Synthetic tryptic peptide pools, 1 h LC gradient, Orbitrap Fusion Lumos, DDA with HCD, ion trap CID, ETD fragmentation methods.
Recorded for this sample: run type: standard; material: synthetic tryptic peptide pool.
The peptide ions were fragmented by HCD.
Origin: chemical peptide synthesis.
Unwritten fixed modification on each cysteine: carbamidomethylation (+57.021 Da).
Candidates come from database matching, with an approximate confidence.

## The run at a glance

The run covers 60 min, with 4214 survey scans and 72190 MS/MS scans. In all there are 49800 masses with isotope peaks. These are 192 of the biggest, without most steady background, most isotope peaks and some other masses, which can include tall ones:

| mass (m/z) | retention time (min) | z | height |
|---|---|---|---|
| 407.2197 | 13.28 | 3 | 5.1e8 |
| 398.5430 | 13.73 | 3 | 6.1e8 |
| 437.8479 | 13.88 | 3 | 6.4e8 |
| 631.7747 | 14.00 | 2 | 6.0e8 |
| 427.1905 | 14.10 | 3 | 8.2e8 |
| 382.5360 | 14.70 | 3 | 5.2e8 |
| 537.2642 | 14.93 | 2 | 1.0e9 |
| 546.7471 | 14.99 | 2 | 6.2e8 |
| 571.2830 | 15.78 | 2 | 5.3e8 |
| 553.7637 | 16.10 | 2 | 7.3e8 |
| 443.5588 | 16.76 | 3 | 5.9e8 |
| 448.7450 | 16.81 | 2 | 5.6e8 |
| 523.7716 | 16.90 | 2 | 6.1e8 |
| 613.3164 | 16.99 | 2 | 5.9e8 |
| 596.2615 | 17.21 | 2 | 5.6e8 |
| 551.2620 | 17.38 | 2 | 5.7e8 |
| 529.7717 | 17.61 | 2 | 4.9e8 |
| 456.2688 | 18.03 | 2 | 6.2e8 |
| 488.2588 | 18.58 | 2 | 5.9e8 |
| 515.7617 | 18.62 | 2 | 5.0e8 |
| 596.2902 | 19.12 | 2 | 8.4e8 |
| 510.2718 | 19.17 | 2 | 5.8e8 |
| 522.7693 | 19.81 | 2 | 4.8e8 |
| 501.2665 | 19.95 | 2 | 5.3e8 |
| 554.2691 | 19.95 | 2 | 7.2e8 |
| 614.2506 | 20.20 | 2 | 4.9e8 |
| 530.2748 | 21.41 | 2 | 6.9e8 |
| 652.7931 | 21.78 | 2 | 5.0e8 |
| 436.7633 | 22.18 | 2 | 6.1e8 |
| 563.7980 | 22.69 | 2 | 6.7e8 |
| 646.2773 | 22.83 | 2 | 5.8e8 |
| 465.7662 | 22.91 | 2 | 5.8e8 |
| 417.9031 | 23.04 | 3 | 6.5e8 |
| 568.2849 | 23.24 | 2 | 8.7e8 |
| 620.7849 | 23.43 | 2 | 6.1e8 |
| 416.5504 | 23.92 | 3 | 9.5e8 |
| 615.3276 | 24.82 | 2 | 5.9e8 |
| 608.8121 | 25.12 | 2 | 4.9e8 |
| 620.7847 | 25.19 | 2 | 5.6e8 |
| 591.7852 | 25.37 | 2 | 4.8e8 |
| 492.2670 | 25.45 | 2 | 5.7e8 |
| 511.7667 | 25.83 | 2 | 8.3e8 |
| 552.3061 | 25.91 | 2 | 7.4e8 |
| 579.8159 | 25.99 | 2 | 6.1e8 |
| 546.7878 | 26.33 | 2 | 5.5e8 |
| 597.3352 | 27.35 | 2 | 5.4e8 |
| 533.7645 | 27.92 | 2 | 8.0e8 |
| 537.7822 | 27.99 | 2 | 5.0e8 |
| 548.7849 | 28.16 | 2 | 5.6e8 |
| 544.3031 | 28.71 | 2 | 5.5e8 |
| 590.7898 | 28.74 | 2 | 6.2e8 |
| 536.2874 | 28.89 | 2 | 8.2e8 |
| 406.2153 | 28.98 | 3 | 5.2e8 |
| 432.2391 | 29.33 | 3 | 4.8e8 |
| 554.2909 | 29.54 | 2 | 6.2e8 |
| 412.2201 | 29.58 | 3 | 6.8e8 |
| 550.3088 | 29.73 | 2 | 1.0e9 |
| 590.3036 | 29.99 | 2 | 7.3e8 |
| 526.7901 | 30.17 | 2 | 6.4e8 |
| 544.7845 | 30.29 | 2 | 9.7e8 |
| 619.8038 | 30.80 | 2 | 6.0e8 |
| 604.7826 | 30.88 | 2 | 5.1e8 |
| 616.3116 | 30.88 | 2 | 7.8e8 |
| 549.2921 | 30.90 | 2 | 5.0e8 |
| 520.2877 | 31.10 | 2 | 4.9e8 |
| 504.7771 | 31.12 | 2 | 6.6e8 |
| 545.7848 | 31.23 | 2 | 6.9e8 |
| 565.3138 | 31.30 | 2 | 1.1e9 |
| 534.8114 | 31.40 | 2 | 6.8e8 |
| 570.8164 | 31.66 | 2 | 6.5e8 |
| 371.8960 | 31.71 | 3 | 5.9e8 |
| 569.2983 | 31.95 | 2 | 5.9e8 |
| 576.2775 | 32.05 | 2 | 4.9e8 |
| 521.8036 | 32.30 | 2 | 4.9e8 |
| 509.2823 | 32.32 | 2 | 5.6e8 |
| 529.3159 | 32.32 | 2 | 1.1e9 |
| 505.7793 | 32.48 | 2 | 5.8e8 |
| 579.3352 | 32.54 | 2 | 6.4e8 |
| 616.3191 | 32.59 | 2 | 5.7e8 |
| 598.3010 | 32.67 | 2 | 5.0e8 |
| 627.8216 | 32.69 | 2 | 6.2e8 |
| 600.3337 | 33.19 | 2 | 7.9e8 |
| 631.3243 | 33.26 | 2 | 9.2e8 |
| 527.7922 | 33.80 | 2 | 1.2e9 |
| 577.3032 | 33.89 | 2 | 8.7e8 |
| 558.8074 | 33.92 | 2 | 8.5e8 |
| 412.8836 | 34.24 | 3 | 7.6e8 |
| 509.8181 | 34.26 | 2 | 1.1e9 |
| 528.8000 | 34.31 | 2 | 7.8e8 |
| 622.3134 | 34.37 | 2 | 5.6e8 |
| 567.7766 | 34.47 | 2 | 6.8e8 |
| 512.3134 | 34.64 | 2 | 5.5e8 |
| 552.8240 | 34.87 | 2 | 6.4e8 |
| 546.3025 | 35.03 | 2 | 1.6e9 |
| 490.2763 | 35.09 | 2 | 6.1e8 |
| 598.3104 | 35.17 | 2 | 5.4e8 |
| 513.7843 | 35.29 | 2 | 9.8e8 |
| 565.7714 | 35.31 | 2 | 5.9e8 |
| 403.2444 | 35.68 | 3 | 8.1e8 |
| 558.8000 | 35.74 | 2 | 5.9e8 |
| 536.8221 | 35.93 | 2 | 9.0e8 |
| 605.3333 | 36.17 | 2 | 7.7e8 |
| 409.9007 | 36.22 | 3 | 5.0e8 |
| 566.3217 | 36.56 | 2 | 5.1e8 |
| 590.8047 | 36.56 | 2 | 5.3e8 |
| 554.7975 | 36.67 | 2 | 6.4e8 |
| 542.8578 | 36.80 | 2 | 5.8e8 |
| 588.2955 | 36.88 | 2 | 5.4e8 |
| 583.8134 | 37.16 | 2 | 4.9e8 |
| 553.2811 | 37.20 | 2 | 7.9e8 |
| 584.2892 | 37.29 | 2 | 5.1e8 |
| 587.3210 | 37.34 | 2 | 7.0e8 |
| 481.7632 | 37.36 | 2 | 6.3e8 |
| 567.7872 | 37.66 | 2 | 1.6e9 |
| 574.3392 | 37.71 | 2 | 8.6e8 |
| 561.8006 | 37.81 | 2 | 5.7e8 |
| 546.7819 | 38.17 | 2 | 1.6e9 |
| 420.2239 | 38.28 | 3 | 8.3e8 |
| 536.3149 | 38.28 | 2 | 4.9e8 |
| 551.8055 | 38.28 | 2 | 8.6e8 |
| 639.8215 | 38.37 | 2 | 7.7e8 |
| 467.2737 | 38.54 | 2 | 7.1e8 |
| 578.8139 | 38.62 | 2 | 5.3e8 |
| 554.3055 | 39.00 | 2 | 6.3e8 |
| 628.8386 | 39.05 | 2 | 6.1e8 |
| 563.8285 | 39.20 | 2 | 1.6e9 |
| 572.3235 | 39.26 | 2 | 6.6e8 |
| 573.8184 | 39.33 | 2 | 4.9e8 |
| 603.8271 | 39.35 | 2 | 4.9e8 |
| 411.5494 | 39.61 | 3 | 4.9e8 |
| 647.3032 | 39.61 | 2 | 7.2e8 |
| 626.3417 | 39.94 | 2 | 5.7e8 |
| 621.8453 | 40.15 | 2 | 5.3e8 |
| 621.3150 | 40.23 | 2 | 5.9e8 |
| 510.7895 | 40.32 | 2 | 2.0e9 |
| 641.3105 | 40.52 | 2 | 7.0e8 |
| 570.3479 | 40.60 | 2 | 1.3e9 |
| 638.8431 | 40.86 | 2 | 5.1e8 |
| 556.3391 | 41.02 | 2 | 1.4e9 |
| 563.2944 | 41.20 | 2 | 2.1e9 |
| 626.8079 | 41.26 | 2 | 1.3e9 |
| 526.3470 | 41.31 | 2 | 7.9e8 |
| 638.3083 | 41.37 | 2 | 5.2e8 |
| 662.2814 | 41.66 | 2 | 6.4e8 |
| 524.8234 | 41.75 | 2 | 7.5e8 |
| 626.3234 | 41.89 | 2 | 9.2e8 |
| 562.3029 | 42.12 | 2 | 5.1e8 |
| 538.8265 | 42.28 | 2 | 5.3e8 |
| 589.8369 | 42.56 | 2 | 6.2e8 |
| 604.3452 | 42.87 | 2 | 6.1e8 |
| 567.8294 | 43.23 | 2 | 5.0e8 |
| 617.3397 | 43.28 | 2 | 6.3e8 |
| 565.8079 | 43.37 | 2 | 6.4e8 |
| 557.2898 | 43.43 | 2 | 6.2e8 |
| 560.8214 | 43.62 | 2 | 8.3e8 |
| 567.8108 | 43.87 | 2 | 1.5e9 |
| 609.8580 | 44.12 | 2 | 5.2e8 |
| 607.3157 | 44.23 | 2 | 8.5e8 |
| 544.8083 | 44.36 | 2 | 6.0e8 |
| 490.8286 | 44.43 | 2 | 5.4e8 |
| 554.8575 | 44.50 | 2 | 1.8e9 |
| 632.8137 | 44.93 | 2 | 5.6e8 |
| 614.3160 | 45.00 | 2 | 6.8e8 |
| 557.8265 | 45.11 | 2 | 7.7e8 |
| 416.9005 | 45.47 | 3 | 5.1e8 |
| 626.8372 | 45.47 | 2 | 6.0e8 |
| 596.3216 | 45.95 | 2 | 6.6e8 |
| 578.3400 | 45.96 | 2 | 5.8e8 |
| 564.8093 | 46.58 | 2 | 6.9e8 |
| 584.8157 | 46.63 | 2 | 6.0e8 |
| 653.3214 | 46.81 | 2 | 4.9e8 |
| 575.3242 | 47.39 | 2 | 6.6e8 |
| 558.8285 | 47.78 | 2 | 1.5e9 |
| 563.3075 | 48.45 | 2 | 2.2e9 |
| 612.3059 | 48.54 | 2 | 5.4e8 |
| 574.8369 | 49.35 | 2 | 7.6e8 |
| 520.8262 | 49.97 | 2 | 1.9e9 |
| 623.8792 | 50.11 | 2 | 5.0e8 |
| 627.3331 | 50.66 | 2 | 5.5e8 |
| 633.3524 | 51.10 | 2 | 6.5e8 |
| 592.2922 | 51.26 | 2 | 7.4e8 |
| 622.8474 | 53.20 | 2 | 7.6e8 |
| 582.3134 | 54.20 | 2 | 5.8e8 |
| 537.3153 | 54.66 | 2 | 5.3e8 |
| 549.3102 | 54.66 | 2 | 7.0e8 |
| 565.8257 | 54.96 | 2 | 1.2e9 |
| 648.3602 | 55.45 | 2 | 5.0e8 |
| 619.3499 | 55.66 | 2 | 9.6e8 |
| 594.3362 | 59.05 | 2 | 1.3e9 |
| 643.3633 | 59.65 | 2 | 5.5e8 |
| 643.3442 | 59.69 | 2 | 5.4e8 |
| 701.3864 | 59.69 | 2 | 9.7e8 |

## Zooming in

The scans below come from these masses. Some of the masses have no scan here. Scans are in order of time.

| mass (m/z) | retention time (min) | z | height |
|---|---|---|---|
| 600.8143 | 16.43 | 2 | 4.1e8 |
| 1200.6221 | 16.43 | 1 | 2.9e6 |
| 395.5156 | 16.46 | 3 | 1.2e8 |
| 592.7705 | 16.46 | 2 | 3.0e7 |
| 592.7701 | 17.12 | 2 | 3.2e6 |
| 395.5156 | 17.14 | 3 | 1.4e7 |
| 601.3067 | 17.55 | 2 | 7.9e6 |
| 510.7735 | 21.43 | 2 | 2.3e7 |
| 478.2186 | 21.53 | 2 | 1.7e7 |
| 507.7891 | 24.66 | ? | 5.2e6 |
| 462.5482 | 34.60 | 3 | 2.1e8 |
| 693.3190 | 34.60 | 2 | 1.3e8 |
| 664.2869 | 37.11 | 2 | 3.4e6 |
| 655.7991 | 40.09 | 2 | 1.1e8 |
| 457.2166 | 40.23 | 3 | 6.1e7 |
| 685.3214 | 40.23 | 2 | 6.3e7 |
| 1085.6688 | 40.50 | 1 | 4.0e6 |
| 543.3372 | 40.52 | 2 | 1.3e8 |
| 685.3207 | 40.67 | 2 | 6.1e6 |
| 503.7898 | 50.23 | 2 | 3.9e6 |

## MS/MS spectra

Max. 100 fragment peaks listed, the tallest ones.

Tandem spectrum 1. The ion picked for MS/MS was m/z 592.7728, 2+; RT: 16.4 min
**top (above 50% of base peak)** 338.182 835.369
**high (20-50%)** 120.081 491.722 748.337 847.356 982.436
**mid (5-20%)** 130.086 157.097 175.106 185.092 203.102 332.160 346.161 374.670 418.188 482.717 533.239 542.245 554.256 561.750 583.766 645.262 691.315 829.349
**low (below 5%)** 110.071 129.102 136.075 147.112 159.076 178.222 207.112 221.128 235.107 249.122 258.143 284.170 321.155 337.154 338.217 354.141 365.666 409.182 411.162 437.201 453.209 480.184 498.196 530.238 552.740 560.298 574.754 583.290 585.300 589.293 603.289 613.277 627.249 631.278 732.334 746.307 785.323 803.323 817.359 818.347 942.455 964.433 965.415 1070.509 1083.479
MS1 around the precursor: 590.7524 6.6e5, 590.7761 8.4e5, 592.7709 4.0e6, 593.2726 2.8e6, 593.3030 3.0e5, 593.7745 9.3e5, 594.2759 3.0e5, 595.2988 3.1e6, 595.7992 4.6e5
Top candidate: TTFSGHTDYR
P(correct): 0.99
Identified fragments: 110.07 [immonium H] | 120.08 [immonium F] | 136.08 [immonium Y] | 175.11 [a2] | 185.09 [b2-H2O] | 203.10 [b2] | 207.11 [int(FS-CO)] | 221.13 [int(TF-CO)] | 235.11 [int(FS)] | 249.12 [int(TF)] | 321.16 [y2-NH3] | 332.16 [b3-H2O] | 337.15 [y5-H2O²⁺] | 338.18 [y2] | 346.16 [y5²⁺] | 354.14 [int(HTD)] | 365.67 [y6-H2O²⁺] | 374.67 [y6²⁺] | 409.18 [y7-H2O²⁺] | 411.16 [int(GHTD)] | 418.19 [y7²⁺] | 437.20 [b4] | 453.21 [y3] | 482.72 [y8-H2O²⁺] | 491.72 [y8²⁺] | 533.24 [y9-H2O²⁺] | 542.25 [y9²⁺] | 554.26 [y4] | 583.77 [p-H2O²⁺] | 603.29 [a6] | 613.28 [b6-H2O] | 631.28 [b6] | 691.32 [y5] | 732.33 [b7] | 748.34 [y6] | 817.36 [y7-H2O] | 818.35 [y7-NH3] | 829.35 [b8-H2O] | 835.37 [y7] | 847.36 [b8] | 964.43 [y8-H2O] | 965.42 [y8-NH3] | 982.44 [y8] | 1083.48 [y9]

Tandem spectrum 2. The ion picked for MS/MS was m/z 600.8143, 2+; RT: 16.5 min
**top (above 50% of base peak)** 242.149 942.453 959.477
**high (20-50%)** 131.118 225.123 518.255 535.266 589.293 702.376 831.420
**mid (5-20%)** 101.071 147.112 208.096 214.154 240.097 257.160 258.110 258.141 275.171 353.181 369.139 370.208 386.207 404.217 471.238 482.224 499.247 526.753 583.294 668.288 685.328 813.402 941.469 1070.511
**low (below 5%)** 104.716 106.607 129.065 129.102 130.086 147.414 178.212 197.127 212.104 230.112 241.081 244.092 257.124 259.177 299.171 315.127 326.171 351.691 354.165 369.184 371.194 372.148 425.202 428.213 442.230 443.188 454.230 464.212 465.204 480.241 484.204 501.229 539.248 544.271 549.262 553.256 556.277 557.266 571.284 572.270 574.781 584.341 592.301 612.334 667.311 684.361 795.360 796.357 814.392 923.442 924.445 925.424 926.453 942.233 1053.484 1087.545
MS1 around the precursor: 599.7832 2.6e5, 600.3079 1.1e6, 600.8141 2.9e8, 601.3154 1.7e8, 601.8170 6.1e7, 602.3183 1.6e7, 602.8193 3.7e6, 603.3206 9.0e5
Top candidate: LQQELANEQK
P(correct): 0.99
Identified fragments: 101.07 [immonium Q] | 129.10 [y1-H2O] | 130.09 [y1-NH3] | 147.11 [y1] | 214.15 [a2] | 225.12 [b2-NH3] | 230.11 [int(QE-CO)] | 240.10 [int(QE-H2O)] | 242.15 [b2] | 244.09 [int(NE)] | 257.12 [int(QQ)] | 257.16 [y2-H2O] | 258.11 [int(QE)] | 258.14 [y2-NH3] | 275.17 [y2] | 299.17 [int(LAN)] | 315.13 [int(ANE)] | 351.69 [y6²⁺] | 353.18 [b3-NH3] | 370.21 [b3] | 371.19 [int(QEL)] | 372.15 [int(NEQ)] | 386.21 [y3-H2O] | 404.22 [y3] | 428.21 [int(ELAN)] | 442.23 [int(QELA)] | 443.19 [int(ANEQ)] | 471.24 [y8-H2O²⁺] | 480.24 [y8²⁺] | 482.22 [b4-NH3] | 499.25 [b4] | 501.23 [y4-NH3] | 518.26 [y4] | 535.27 [y9-H2O²⁺] | 544.27 [y9²⁺] | 571.28 [y5-H2O] | 572.27 [y5-NH3] | 584.34 [a5] | 589.29 [y5] | 592.30 [p-NH3²⁺] | 612.33 [b5] | 684.36 [y6-H2O] | 702.38 [y6] | 813.40 [y7-H2O] | 814.39 [y7-NH3] | 831.42 [y7] | 926.45 [b8] | 941.47 [y8-H2O] | 942.45 [y8-NH3] | 959.48 [y8] | 1070.51 [y9-NH3]

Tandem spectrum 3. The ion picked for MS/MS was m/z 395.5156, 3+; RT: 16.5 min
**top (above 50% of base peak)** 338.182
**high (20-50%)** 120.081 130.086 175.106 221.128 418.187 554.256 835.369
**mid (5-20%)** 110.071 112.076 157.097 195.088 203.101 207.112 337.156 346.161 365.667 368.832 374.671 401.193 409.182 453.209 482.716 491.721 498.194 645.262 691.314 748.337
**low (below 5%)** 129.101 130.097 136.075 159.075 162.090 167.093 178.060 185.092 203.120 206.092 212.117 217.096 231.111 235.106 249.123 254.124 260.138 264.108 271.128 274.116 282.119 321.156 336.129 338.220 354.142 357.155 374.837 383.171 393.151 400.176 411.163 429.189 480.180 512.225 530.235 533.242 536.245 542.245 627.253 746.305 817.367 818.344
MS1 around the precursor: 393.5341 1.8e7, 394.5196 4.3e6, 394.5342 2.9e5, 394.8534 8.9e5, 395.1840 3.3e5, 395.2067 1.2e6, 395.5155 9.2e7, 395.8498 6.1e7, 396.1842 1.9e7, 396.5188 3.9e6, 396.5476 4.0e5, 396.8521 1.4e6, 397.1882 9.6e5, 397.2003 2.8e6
The same neutral mass as scan 1, at another charge and at about the same time. Recurring here: that scan's y5, y5²⁺, y6, y6²⁺, y7, y7²⁺, y8²⁺ and y9²⁺.
Top candidate: TTFSGHTDYR
P(correct): 0.99
Identified fragments: 110.07 [immonium H] | 120.08 [immonium F] | 136.08 [immonium Y] | 167.09 [int(GH-CO)] | 175.11 [a2] | 185.09 [b2-H2O] | 195.09 [int(GH)] | 203.10 [b2] | 207.11 [int(FS-CO)] | 217.10 [int(FS-H2O)] | 221.13 [int(TF-CO)] | 231.11 [int(TF-H2O)] | 235.11 [int(FS)] | 249.12 [int(TF)] | 264.11 [int(SGH-H2O)] | 282.12 [int(SGH)] | 321.16 [y2-NH3] | 336.13 [int(HTD-H2O)] | 337.16 [y5-H2O²⁺] | 338.18 [y2] | 346.16 [y5²⁺] | 354.14 [int(HTD)] | 365.67 [y6-H2O²⁺] | 374.67 [y6²⁺] | 383.17 [int(SGHT)] | 409.18 [y7-H2O²⁺] | 411.16 [int(GHTD)] | 418.19 [y7²⁺] | 429.19 [int(FSGH)] | 453.21 [y3] | 482.72 [y8-H2O²⁺] | 491.72 [y8²⁺] | 533.24 [y9-H2O²⁺] | 536.25 [y4-H2O] | 542.25 [y9²⁺] | 554.26 [y4] | 691.31 [y5] | 748.34 [y6] | 818.34 [y7-NH3] | 835.37 [y7]

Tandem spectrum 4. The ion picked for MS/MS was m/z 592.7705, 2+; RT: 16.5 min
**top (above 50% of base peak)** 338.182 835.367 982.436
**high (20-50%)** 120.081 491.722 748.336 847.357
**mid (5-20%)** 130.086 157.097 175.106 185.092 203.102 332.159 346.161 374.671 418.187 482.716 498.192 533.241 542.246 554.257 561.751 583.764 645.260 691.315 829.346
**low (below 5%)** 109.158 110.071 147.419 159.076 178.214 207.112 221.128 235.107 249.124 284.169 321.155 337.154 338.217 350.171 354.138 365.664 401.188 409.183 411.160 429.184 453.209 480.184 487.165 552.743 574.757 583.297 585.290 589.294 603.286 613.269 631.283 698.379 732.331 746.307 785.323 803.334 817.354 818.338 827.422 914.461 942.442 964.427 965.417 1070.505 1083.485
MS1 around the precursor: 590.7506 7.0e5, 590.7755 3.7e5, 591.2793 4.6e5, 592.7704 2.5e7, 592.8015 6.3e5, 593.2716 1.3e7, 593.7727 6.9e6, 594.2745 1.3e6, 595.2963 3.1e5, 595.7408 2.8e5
Same neutral mass as scan 3, at another charge and at about the same time. Shared peaks include that scan's y5, y5²⁺, y6, y6²⁺, y7, y7²⁺, y8²⁺ and y9²⁺.
Top candidate: TTFSGHTDYR
P(correct): 0.99
Identified fragments: 110.07 [immonium H] | 120.08 [immonium F] | 175.11 [a2] | 185.09 [b2-H2O] | 203.10 [b2] | 207.11 [int(FS-CO)] | 221.13 [int(TF-CO)] | 235.11 [int(FS)] | 249.12 [int(TF)] | 321.16 [y2-NH3] | 332.16 [b3-H2O] | 337.15 [y5-H2O²⁺] | 338.18 [y2] | 346.16 [y5²⁺] | 350.17 [b3] | 354.14 [int(HTD)] | 365.66 [y6-H2O²⁺] | 374.67 [y6²⁺] | 409.18 [y7-H2O²⁺] | 411.16 [int(GHTD)] | 418.19 [y7²⁺] | 429.18 [int(FSGH)] | 453.21 [y3] | 482.72 [y8-H2O²⁺] | 491.72 [y8²⁺] | 533.24 [y9-H2O²⁺] | 542.25 [y9²⁺] | 554.26 [y4] | 583.76 [p-H2O²⁺] | 603.29 [a6] | 613.27 [b6-H2O] | 631.28 [b6] | 691.32 [y5] | 732.33 [b7] | 748.34 [y6] | 817.35 [y7-H2O] | 818.34 [y7-NH3] | 829.35 [b8-H2O] | 835.37 [y7] | 847.36 [b8] | 964.43 [y8-H2O] | 965.42 [y8-NH3] | 982.44 [y8] | 1083.49 [y9]

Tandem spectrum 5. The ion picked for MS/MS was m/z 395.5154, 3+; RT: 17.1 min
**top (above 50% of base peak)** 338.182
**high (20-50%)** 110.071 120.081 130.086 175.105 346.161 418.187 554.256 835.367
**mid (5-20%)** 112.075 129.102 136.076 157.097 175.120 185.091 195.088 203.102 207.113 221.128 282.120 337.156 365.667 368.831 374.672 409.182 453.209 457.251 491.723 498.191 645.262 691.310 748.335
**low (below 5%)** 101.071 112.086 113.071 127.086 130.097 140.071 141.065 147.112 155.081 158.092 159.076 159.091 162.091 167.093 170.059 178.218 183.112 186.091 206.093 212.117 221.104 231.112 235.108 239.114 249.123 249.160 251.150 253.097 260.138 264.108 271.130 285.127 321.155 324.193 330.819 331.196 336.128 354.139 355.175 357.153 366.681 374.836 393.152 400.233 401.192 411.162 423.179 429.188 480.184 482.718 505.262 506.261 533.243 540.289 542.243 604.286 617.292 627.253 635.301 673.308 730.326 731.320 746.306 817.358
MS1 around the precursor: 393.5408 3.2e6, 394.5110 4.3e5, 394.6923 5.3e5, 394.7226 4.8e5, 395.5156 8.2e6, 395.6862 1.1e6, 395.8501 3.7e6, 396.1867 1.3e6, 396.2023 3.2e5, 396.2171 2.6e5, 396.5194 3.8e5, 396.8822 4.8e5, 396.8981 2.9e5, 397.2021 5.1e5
Same precursor as scan 3. Recurring here: that scan's y5, y5²⁺, y6, y6²⁺, y7, y7²⁺, y8²⁺ and y9²⁺.
Top candidate: TTFSGHTDYR
P(correct): 0.99
Identified fragments: 110.07 [immonium H] | 112.09 [immonium R-NH3] | 120.08 [immonium F] | 136.08 [immonium Y] | 158.09 [y1-NH3] | 167.09 [int(GH-CO)] | 175.11 [a2] | 175.12 [y1] | 185.09 [b2-H2O] | 186.09 [b2-H2O 13C] | 195.09 [int(GH)] | 203.10 [b2] | 207.11 [int(FS-CO)] | 221.10 [int(HT-H2O)] | 221.13 [int(TF-CO)] | 231.11 [int(TF-H2O)] | 235.11 [int(FS)] | 239.11 [int(HT)] | 249.12 [int(TF)] | 264.11 [int(SGH-H2O)] | 282.12 [int(SGH)] | 321.16 [y2-NH3] | 336.13 [int(HTD-H2O)] | 337.16 [y5-H2O²⁺] | 338.18 [y2] | 346.16 [y5²⁺] | 354.14 [int(HTD)] | 365.67 [y6-H2O²⁺] | 374.67 [y6²⁺] | 409.18 [y7-H2O²⁺] | 411.16 [int(GHTD)] | 418.19 [y7²⁺] | 429.19 [int(FSGH)] | 453.21 [y3] | 482.72 [y8-H2O²⁺] | 491.72 [y8²⁺] | 533.24 [y9-H2O²⁺] | 542.24 [y9²⁺] | 554.26 [y4] | 673.31 [y5-H2O] | 691.31 [y5] | 730.33 [y6-H2O] | 731.32 [y6-H2O 13C] | 748.34 [y6] | 817.36 [y7-H2O] | 835.37 [y7]

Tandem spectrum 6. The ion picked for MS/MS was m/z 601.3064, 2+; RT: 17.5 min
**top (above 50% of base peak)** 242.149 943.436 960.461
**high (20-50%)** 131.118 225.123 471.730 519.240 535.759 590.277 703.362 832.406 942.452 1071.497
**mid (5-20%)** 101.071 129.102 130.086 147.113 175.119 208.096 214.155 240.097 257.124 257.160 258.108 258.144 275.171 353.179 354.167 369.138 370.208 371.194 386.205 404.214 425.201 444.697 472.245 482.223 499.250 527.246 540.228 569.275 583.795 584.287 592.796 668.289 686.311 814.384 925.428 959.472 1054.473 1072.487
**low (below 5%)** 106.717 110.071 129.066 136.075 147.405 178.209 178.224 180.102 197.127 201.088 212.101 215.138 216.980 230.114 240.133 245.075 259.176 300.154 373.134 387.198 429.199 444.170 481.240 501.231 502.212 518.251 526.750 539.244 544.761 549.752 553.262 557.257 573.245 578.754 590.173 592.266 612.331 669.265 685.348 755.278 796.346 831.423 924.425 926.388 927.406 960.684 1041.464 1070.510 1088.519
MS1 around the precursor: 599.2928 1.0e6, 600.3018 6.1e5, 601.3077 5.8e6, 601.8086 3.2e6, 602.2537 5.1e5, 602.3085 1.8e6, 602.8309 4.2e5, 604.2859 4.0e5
Compared with scan 2, the neutral mass is about 0.98 Da heavier. The peaks in common include that scan's b2, b3, b4, b5, y1, y2 and y3. Moved by the same mass: that scan's y4 to 519.24, y5 to 590.28, y6 to 703.36, y7 to 832.41, y8 to 960.46.
Top candidate: LQQELAN[Deamidated]EQK
P(correct): 0.99
Identified fragments: 101.07 [immonium Q] | 129.10 [y1-H2O] | 130.09 [y1-NH3] | 147.11 [y1] | 214.16 [a2] | 225.12 [b2-NH3] | 230.11 [int(QE-CO)] | 240.10 [int(QE-H2O)] | 242.15 [b2] | 245.08 [int(N[Deamidated]E)] | 257.12 [int(QQ)] | 257.16 [y2-H2O] | 258.11 [int(QE)] | 258.14 [y2-NH3] | 275.17 [y2] | 300.15 [int(LAN[Deamidated])] | 353.18 [b3-NH3] | 370.21 [b3] | 371.19 [int(QEL)] | 373.13 [int(N[Deamidated]EQ)] | 386.21 [y3-H2O] | 404.21 [y3] | 429.20 [int(ELAN[Deamidated])] | 444.17 [int(AN[Deamidated]EQ)] | 471.73 [y8-H2O²⁺] | 481.24 [b4-H2O] | 482.22 [b4-NH3] | 499.25 [b4] | 501.23 [y4-H2O] | 502.21 [y4-NH3] | 519.24 [y4] | 535.76 [y9-H2O²⁺] | 544.76 [y9²⁺] | 573.25 [y5-NH3] | 590.28 [y5] | 592.80 [p-NH3²⁺] | 612.33 [b5] | 685.35 [y6-H2O] | 703.36 [y6] | 832.41 [y7] | 942.45 [y8-H2O] | 943.44 [y8-NH3] | 960.46 [y8] | 1070.51 [y9-H2O] | 1071.50 [y9-NH3] | 1072.49 [y9-NH3 13C] | 1088.52 [y9]

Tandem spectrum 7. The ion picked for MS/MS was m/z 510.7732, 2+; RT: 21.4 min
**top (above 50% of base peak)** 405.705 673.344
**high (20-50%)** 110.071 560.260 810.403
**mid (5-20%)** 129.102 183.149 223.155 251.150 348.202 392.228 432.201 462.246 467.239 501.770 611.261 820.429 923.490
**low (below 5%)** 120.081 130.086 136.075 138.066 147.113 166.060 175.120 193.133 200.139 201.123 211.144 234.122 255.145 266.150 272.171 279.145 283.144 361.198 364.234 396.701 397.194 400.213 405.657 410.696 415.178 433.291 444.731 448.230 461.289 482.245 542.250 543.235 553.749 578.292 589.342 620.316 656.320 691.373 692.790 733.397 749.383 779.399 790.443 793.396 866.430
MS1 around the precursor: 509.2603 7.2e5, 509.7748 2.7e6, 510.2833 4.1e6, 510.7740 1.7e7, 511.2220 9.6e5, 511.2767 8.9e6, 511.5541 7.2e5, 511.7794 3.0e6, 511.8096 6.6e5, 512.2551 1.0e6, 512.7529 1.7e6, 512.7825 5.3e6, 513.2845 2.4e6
Top candidate: PLHLQCPR
P(correct): 0.99
Identified fragments: 110.07 [immonium H] | 175.12 [y1] | 183.15 [a2] | 193.13 [b2-H2O] | 211.14 [b2] | 223.16 [int(LH-CO)] | 251.15 [int(LH)] | 255.15 [y2-NH3] | 272.17 [y2] | 348.20 [b3] | 364.23 [int(LHL)] | 397.19 [y6-NH3²⁺] | 405.71 [y6²⁺] | 415.18 [y3-NH3] | 432.20 [y3] | 433.29 [a4] | 461.29 [b4] | 462.25 [y7²⁺] | 501.77 [p-H2O²⁺] | 542.25 [y4-H2O] | 543.24 [y4-NH3] | 560.26 [y4] | 589.34 [b5] | 656.32 [y5-NH3] | 673.34 [y5] | 749.38 [b6] | 810.40 [y6] | 923.49 [y7]

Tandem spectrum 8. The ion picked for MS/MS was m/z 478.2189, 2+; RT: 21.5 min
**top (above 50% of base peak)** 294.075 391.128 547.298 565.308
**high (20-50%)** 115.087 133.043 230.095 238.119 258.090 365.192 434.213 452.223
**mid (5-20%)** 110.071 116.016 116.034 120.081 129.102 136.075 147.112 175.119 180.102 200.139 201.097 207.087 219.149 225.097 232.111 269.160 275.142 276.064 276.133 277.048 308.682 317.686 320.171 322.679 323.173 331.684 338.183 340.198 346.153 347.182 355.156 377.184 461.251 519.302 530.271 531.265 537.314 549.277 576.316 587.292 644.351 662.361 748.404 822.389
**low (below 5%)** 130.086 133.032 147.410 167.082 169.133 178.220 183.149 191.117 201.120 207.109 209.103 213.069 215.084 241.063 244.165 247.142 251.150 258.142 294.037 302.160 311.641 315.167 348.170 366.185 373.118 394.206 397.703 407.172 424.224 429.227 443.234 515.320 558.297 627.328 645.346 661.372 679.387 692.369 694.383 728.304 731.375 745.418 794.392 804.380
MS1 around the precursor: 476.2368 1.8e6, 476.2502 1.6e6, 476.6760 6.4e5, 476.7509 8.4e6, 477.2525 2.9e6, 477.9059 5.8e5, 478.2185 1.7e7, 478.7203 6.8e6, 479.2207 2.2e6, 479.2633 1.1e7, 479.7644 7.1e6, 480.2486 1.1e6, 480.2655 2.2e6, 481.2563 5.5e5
Top candidate: NIHSLPCD
P(correct): 0.99
Identified fragments: 110.07 [immonium H] | 116.03 [y1-H2O] | 133.04 [immonium C(cam)] | 200.14 [a2] | 201.12 [int(SL)] | 207.09 [int(HS-H2O)] | 225.10 [int(HS)] | 230.10 [int(PC-CO)] | 251.15 [int(IH)] | 258.09 [int(PC)] | 276.06 [y2-H2O] | 294.08 [y2] | 320.17 [int(IHS-H2O)] | 322.68 [b6-H2O²⁺] | 323.17 [b6-NH3²⁺] | 331.68 [b6²⁺] | 338.18 [int(IHS)] | 347.18 [b3-H2O] | 348.17 [b3-NH3] | 365.19 [b3] | 373.12 [y3-H2O] | 391.13 [y3] | 424.22 [a4] | 434.21 [b4-H2O] | 452.22 [b4] | 537.31 [a5] | 547.30 [b5-H2O] | 565.31 [b5] | 644.35 [b6-H2O] | 645.35 [b6-H2O 13C] | 662.36 [b6] | 728.30 [y6] | 794.39 [a7] | 804.38 [b7-H2O] | 822.39 [b7]

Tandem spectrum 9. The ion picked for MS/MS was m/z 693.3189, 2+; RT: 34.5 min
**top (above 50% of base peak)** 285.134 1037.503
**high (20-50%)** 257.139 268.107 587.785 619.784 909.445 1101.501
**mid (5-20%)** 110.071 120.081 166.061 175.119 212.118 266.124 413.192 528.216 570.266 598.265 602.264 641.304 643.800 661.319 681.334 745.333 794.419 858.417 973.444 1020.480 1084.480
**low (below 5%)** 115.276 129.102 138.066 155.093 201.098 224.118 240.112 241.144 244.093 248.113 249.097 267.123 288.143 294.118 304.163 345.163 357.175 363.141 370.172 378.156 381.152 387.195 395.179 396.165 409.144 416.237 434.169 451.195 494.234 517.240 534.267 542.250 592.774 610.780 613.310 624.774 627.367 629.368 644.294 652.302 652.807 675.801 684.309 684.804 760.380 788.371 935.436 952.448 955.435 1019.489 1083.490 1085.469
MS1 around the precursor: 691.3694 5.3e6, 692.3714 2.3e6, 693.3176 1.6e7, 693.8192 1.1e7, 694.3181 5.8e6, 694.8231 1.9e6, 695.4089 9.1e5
Top candidate: FHQDLFFM[Oxidation]ER
P(correct): 0.99
Identified fragments: 110.07 [immonium H] | 120.08 [immonium F] | 175.12 [y1] | 244.09 [int(QD)] | 257.14 [a2] | 266.12 [int(HQ)] | 267.12 [b2-H2O] | 285.13 [b2] | 304.16 [y2] | 357.18 [int(QDL)] | 381.15 [int(HQD)] | 387.20 [y3-CH4SO] | 395.18 [b3-H2O] | 396.17 [b3-NH3] | 413.19 [b3] | 434.17 [y3-NH3] | 451.20 [y3] | 494.23 [int(HQDL)] | 528.22 [b4] | 534.27 [y4-CH4SO] | 542.25 [y8-H2O²⁺] | 587.79 [y9-CH4SO²⁺] | 598.27 [y4] | 610.78 [y9-H2O²⁺] | 613.31 [a5] | 619.78 [y9²⁺] | 641.30 [b5] | 661.32 [p-CH4SO²⁺] | 681.33 [y5-CH4SO] | 684.31 [p-H2O²⁺] | 684.80 [p-NH3²⁺] | 745.33 [y5] | 760.38 [a6] | 788.37 [b6] | 794.42 [y6-CH4SO] | 858.42 [y6] | 909.45 [y7-CH4SO] | 935.44 [b7] | 955.44 [y7-H2O] | 973.44 [y7] | 1037.50 [y8-CH4SO] | 1083.49 [y8-H2O] | 1084.48 [y8-NH3] | 1085.47 [y8-NH3 13C] | 1101.50 [y8]

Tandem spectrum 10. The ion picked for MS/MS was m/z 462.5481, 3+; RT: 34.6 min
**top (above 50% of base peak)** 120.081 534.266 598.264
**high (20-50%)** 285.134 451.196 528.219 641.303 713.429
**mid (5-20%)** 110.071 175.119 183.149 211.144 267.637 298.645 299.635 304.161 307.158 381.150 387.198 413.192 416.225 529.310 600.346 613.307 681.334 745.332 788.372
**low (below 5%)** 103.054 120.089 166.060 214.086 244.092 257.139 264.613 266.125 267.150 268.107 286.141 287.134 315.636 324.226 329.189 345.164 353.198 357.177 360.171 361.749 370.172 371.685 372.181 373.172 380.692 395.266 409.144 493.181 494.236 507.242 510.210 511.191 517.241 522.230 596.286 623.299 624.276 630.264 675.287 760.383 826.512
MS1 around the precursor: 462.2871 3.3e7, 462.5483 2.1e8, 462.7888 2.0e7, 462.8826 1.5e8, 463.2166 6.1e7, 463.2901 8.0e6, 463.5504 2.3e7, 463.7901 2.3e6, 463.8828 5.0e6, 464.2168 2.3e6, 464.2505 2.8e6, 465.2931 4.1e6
Same neutral mass as scan 9, in a different charge state and at about the same time. Recurring here: scan 9's b4, b5, b6, y1, y2, y3, y4 and y5.
Top candidate: FHQDLFFM[Oxidation]ER
P(correct): 0.99
Identified fragments: 110.07 [immonium H] | 120.08 [immonium F] | 175.12 [y1] | 244.09 [int(QD)] | 257.14 [a2] | 264.61 [b4²⁺] | 266.13 [int(HQ)] | 267.64 [y4-CH4SO²⁺] | 285.13 [b2] | 286.14 [b2 13C] | 287.13 [y2-NH3] | 299.64 [y4²⁺] | 304.16 [y2] | 357.18 [int(QDL)] | 373.17 [y5²⁺] | 381.15 [int(HQD)] | 387.20 [y3-CH4SO] | 413.19 [b3] | 451.20 [y3] | 494.24 [int(HQDL)] | 510.21 [b4-H2O] | 511.19 [b4-NH3] | 528.22 [b4] | 534.27 [y4-CH4SO] | 598.26 [y4] | 613.31 [a5] | 623.30 [b5-H2O] | 624.28 [b5-NH3] | 641.30 [b5] | 681.33 [y5-CH4SO] | 745.33 [y5] | 760.38 [a6] | 788.37 [b6]

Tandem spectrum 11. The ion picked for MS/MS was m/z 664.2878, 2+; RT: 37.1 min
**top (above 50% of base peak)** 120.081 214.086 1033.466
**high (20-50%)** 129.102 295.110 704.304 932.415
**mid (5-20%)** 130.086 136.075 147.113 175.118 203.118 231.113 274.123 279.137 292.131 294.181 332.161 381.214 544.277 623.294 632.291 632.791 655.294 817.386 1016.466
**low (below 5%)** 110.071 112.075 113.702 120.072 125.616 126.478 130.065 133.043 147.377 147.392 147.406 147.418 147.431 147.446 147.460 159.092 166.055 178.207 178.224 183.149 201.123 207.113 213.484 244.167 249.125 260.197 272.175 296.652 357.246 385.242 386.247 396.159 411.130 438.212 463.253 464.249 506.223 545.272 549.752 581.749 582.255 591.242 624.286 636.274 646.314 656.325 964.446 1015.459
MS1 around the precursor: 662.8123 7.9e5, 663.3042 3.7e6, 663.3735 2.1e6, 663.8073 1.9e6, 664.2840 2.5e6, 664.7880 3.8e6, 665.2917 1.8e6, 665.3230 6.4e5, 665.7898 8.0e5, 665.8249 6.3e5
Top candidate: FM[Oxidation]TN[Deamidated]LCYSFK
P(correct): 0.99
Identified fragments: 120.08 [immonium F] | 129.10 [y1-H2O] | 130.09 [y1-NH3] | 133.04 [immonium C(cam)] | 136.08 [immonium Y] | 147.11 [y1] | 231.11 [b2-CH4SO] | 274.12 [int(LC)] | 294.18 [y2] | 295.11 [b2] | 332.16 [b3-CH4SO] | 381.21 [y3] | 396.16 [b3] | 411.13 [int(CYS)] | 544.28 [y4] | 545.27 [y4 13C] | 581.75 [y9-H2O²⁺] | 582.26 [y9-H2O²⁺ 13C] | 632.29 [p-CH4SO²⁺] | 632.79 [p-CH4SO²⁺ 13C] | 704.30 [y5] | 817.39 [y6] | 932.42 [y7] | 1015.46 [y8-H2O] | 1033.47 [y8]

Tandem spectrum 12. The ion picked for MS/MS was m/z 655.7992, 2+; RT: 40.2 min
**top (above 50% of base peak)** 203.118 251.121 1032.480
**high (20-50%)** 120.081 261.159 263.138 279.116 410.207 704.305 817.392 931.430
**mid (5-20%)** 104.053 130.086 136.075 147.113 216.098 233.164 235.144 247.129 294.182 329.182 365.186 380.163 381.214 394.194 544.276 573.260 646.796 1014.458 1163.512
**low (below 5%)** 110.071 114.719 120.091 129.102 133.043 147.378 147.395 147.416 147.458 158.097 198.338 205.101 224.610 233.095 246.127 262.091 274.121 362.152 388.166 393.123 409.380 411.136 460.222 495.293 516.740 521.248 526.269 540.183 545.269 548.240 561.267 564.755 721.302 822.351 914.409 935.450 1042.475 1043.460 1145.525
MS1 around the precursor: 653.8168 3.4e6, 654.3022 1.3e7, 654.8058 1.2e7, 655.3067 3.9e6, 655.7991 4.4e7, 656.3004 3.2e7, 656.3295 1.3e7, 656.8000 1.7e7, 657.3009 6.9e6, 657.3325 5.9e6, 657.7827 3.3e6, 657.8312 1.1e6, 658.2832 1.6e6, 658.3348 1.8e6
Compared with scan 11, this peptide measures about 16.98 Da lighter. The peaks in common include that scan's y1, y2, y3, y4, y5 and y6.
Top candidate: FMTNLCYSFK
P(correct): 0.99
Identified fragments: 104.05 [immonium M] | 120.08 [immonium F] | 129.10 [y1-H2O] | 130.09 [y1-NH3] | 133.04 [immonium C(cam)] | 136.08 [immonium Y] | 147.11 [y1] | 205.10 [int(MT-CO)] | 216.10 [int(TN)] | 233.10 [int(MT)] | 246.13 [int(LC-CO)] | 251.12 [a2] | 274.12 [int(LC)] | 279.12 [b2] | 294.18 [y2] | 329.18 [int(TNL)] | 362.15 [b3-H2O] | 380.16 [b3] | 381.21 [y3] | 388.17 [int(NLC)] | 393.12 [int(CYS-H2O)] | 411.14 [int(CYS)] | 460.22 [int(MTNL)] | 516.74 [y8²⁺] | 526.27 [y4-H2O] | 544.28 [y4] | 573.26 [y9-H2O²⁺] | 646.80 [p-H2O²⁺] | 704.31 [y5] | 817.39 [y6] | 914.41 [y7-NH3] | 931.43 [y7] | 1014.46 [y8-H2O] | 1032.48 [y8] | 1145.53 [y9-H2O] | 1163.51 [y9]

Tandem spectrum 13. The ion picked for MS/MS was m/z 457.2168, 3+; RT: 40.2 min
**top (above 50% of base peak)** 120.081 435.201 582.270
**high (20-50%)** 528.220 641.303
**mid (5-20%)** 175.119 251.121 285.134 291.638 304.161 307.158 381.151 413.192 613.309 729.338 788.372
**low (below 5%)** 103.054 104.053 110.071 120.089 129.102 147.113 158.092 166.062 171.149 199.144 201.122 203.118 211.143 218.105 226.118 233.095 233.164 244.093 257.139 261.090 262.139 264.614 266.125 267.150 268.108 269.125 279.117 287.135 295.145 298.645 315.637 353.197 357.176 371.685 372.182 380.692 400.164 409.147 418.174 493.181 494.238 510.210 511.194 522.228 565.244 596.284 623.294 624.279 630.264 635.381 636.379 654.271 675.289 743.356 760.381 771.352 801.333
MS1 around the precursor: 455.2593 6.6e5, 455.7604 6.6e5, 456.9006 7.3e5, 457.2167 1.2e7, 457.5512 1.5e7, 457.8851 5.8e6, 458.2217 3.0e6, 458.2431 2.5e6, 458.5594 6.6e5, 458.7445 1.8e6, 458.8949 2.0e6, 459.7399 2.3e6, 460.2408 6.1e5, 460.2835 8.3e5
Against scan 10, this peptide measures about 15.99 Da lighter. Shared peaks include that scan's b2, b3, b4, b4²⁺, b5, b6, y1 and y2. Moved by the same mass, divided by the ion's charge: scan 10's y3 to 435.20, y4 to 582.27, y4²⁺ to 291.64, y5 to 729.34.
Top candidate: FHQDLFFMER
P(correct): 0.99
Identified fragments: 104.05 [immonium M] | 110.07 [immonium H] | 120.08 [immonium F] | 158.09 [y1-NH3] | 175.12 [y1] | 218.11 [y3²⁺] | 233.10 [int(ME-CO)] | 244.09 [int(QD)] | 251.12 [int(FM-CO)] | 257.14 [a2] | 261.09 [int(ME)] | 264.61 [b4²⁺] | 266.13 [int(HQ)] | 267.15 [int(FF-CO)] | 279.12 [int(FM)] | 285.13 [b2] | 287.14 [y2-NH3] | 291.64 [y4²⁺] | 295.15 [int(FF)] | 304.16 [y2] | 357.18 [int(QDL)] | 381.15 [int(HQD)] | 413.19 [b3] | 418.17 [y3-NH3] | 435.20 [y3] | 494.24 [int(HQDL)] | 510.21 [b4-H2O] | 511.19 [b4-NH3] | 528.22 [b4] | 565.24 [y4-NH3] | 582.27 [y4] | 613.31 [a5] | 623.29 [b5-H2O] | 624.28 [b5-NH3] | 641.30 [b5] | 729.34 [y5] | 760.38 [a6] | 771.35 [b6-NH3] | 788.37 [b6]

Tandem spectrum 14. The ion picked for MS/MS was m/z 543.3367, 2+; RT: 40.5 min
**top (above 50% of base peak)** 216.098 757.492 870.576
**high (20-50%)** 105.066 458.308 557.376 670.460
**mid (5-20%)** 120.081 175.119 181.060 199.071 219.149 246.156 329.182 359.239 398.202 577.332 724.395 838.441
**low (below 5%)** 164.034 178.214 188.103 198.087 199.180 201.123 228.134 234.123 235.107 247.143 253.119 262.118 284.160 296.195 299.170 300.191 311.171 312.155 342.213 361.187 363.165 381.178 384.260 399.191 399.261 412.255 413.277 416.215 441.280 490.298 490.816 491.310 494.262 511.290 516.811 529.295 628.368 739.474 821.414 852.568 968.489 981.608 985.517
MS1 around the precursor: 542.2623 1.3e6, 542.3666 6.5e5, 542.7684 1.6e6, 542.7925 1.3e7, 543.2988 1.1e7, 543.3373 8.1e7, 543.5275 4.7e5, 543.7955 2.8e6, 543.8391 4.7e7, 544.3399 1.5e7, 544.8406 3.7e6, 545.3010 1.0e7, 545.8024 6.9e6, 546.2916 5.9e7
Top candidate: SQLSLVVIAR
P(correct): 0.99
Identified fragments: 175.12 [y1] | 188.10 [a2] | 198.09 [b2-H2O] | 199.07 [b2-NH3] | 201.12 [int(LS)] | 216.10 [b2] | 246.16 [y2] | 300.19 [int(SLV)] | 311.17 [b3-H2O] | 312.16 [b3-NH3] | 329.18 [b3] | 342.21 [y3-NH3] | 359.24 [y3] | 398.20 [b4-H2O] | 399.19 [b4-NH3] | 399.26 [int(SLVV)] | 413.28 [int(LSLV)] | 416.22 [b4] | 441.28 [y4-NH3] | 458.31 [y4] | 490.82 [y9-H2O²⁺] | 491.31 [y9-NH3²⁺] | 511.29 [b5-H2O] | 529.30 [b5] | 557.38 [y5] | 628.37 [b6] | 670.46 [y6] | 757.49 [y7] | 852.57 [y8-H2O] | 870.58 [y8] | 981.61 [y9-NH3]

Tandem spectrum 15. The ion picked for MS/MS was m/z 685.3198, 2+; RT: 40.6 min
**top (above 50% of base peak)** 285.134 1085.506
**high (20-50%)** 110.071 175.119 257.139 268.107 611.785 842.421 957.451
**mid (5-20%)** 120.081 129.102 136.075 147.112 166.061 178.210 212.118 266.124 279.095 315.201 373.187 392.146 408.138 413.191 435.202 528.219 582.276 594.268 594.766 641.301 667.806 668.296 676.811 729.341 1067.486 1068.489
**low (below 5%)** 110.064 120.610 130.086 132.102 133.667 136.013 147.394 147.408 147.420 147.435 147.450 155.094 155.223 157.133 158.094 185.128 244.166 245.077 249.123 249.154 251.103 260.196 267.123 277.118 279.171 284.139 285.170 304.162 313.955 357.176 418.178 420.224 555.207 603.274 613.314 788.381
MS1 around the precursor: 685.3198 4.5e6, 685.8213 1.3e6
The same neutral mass as scan 13, at another charge and at about the same time. Shared peaks include that scan's b4, b5, b6, y1, y2, y3, y4 and y5.
Top candidate: FHQDLFFMER
P(correct): 0.99
Identified fragments: 110.07 [immonium H] | 120.08 [immonium F] | 158.09 [y1-NH3] | 175.12 [y1] | 257.14 [a2] | 266.12 [int(HQ)] | 267.12 [b2-H2O] | 285.13 [b2] | 304.16 [y2] | 357.18 [int(QDL)] | 413.19 [b3] | 418.18 [y3-NH3] | 435.20 [y3] | 528.22 [b4] | 582.28 [y4] | 603.27 [y9-NH3²⁺] | 611.79 [y9²⁺] | 613.31 [a5] | 641.30 [b5] | 676.81 [p-NH3²⁺] | 729.34 [y5] | 788.38 [b6] | 842.42 [y6] | 957.45 [y7] | 1067.49 [y8-H2O] | 1068.49 [y8-NH3] | 1085.51 [y8]

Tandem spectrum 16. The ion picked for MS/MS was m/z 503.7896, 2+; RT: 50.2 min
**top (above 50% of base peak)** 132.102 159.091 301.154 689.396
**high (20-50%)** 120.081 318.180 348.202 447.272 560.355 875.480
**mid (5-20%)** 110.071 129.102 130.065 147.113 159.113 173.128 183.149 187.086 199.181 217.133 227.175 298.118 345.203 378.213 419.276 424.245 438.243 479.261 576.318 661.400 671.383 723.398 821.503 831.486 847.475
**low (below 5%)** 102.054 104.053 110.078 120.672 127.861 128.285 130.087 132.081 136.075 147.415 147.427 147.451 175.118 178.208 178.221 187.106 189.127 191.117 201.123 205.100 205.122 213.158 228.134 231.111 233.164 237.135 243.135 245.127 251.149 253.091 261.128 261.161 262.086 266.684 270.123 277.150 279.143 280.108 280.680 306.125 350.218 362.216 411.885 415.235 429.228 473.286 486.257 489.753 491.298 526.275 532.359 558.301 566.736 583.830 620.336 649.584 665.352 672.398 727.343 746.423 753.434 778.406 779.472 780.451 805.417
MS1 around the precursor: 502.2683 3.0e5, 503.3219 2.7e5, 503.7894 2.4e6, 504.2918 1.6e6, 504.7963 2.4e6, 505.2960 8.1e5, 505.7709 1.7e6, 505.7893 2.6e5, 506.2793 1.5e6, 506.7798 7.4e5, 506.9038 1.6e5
Top candidate: unassigned

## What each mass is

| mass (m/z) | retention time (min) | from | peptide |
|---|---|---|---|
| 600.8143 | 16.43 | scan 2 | LQQELANEQK |
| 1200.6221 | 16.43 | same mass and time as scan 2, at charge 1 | LQQELANEQK |
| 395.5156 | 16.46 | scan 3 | TTFSGHTDYR |
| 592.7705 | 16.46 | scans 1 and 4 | TTFSGHTDYR |
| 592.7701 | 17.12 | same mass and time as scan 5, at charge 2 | TTFSGHTDYR |
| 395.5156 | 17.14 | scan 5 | TTFSGHTDYR |
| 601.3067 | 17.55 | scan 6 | LQQELAN[Deamidated]EQK |
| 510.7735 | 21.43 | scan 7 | PLHLQCPR |
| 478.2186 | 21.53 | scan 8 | NIHSLPCD |
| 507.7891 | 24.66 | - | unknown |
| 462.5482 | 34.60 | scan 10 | FHQDLFFM[Oxidation]ER |
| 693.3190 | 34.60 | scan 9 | FHQDLFFM[Oxidation]ER |
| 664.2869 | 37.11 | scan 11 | FM[Oxidation]TN[Deamidated]LCYSFK |
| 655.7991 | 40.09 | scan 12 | FMTNLCYSFK |
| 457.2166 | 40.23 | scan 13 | FHQDLFFMER |
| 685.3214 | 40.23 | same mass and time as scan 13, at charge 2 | FHQDLFFMER |
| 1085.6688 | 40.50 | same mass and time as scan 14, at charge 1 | SQLSLVVIAR |
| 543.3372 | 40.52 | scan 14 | SQLSLVVIAR |
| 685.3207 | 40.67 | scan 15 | FHQDLFFMER |
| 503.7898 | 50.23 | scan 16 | unknown |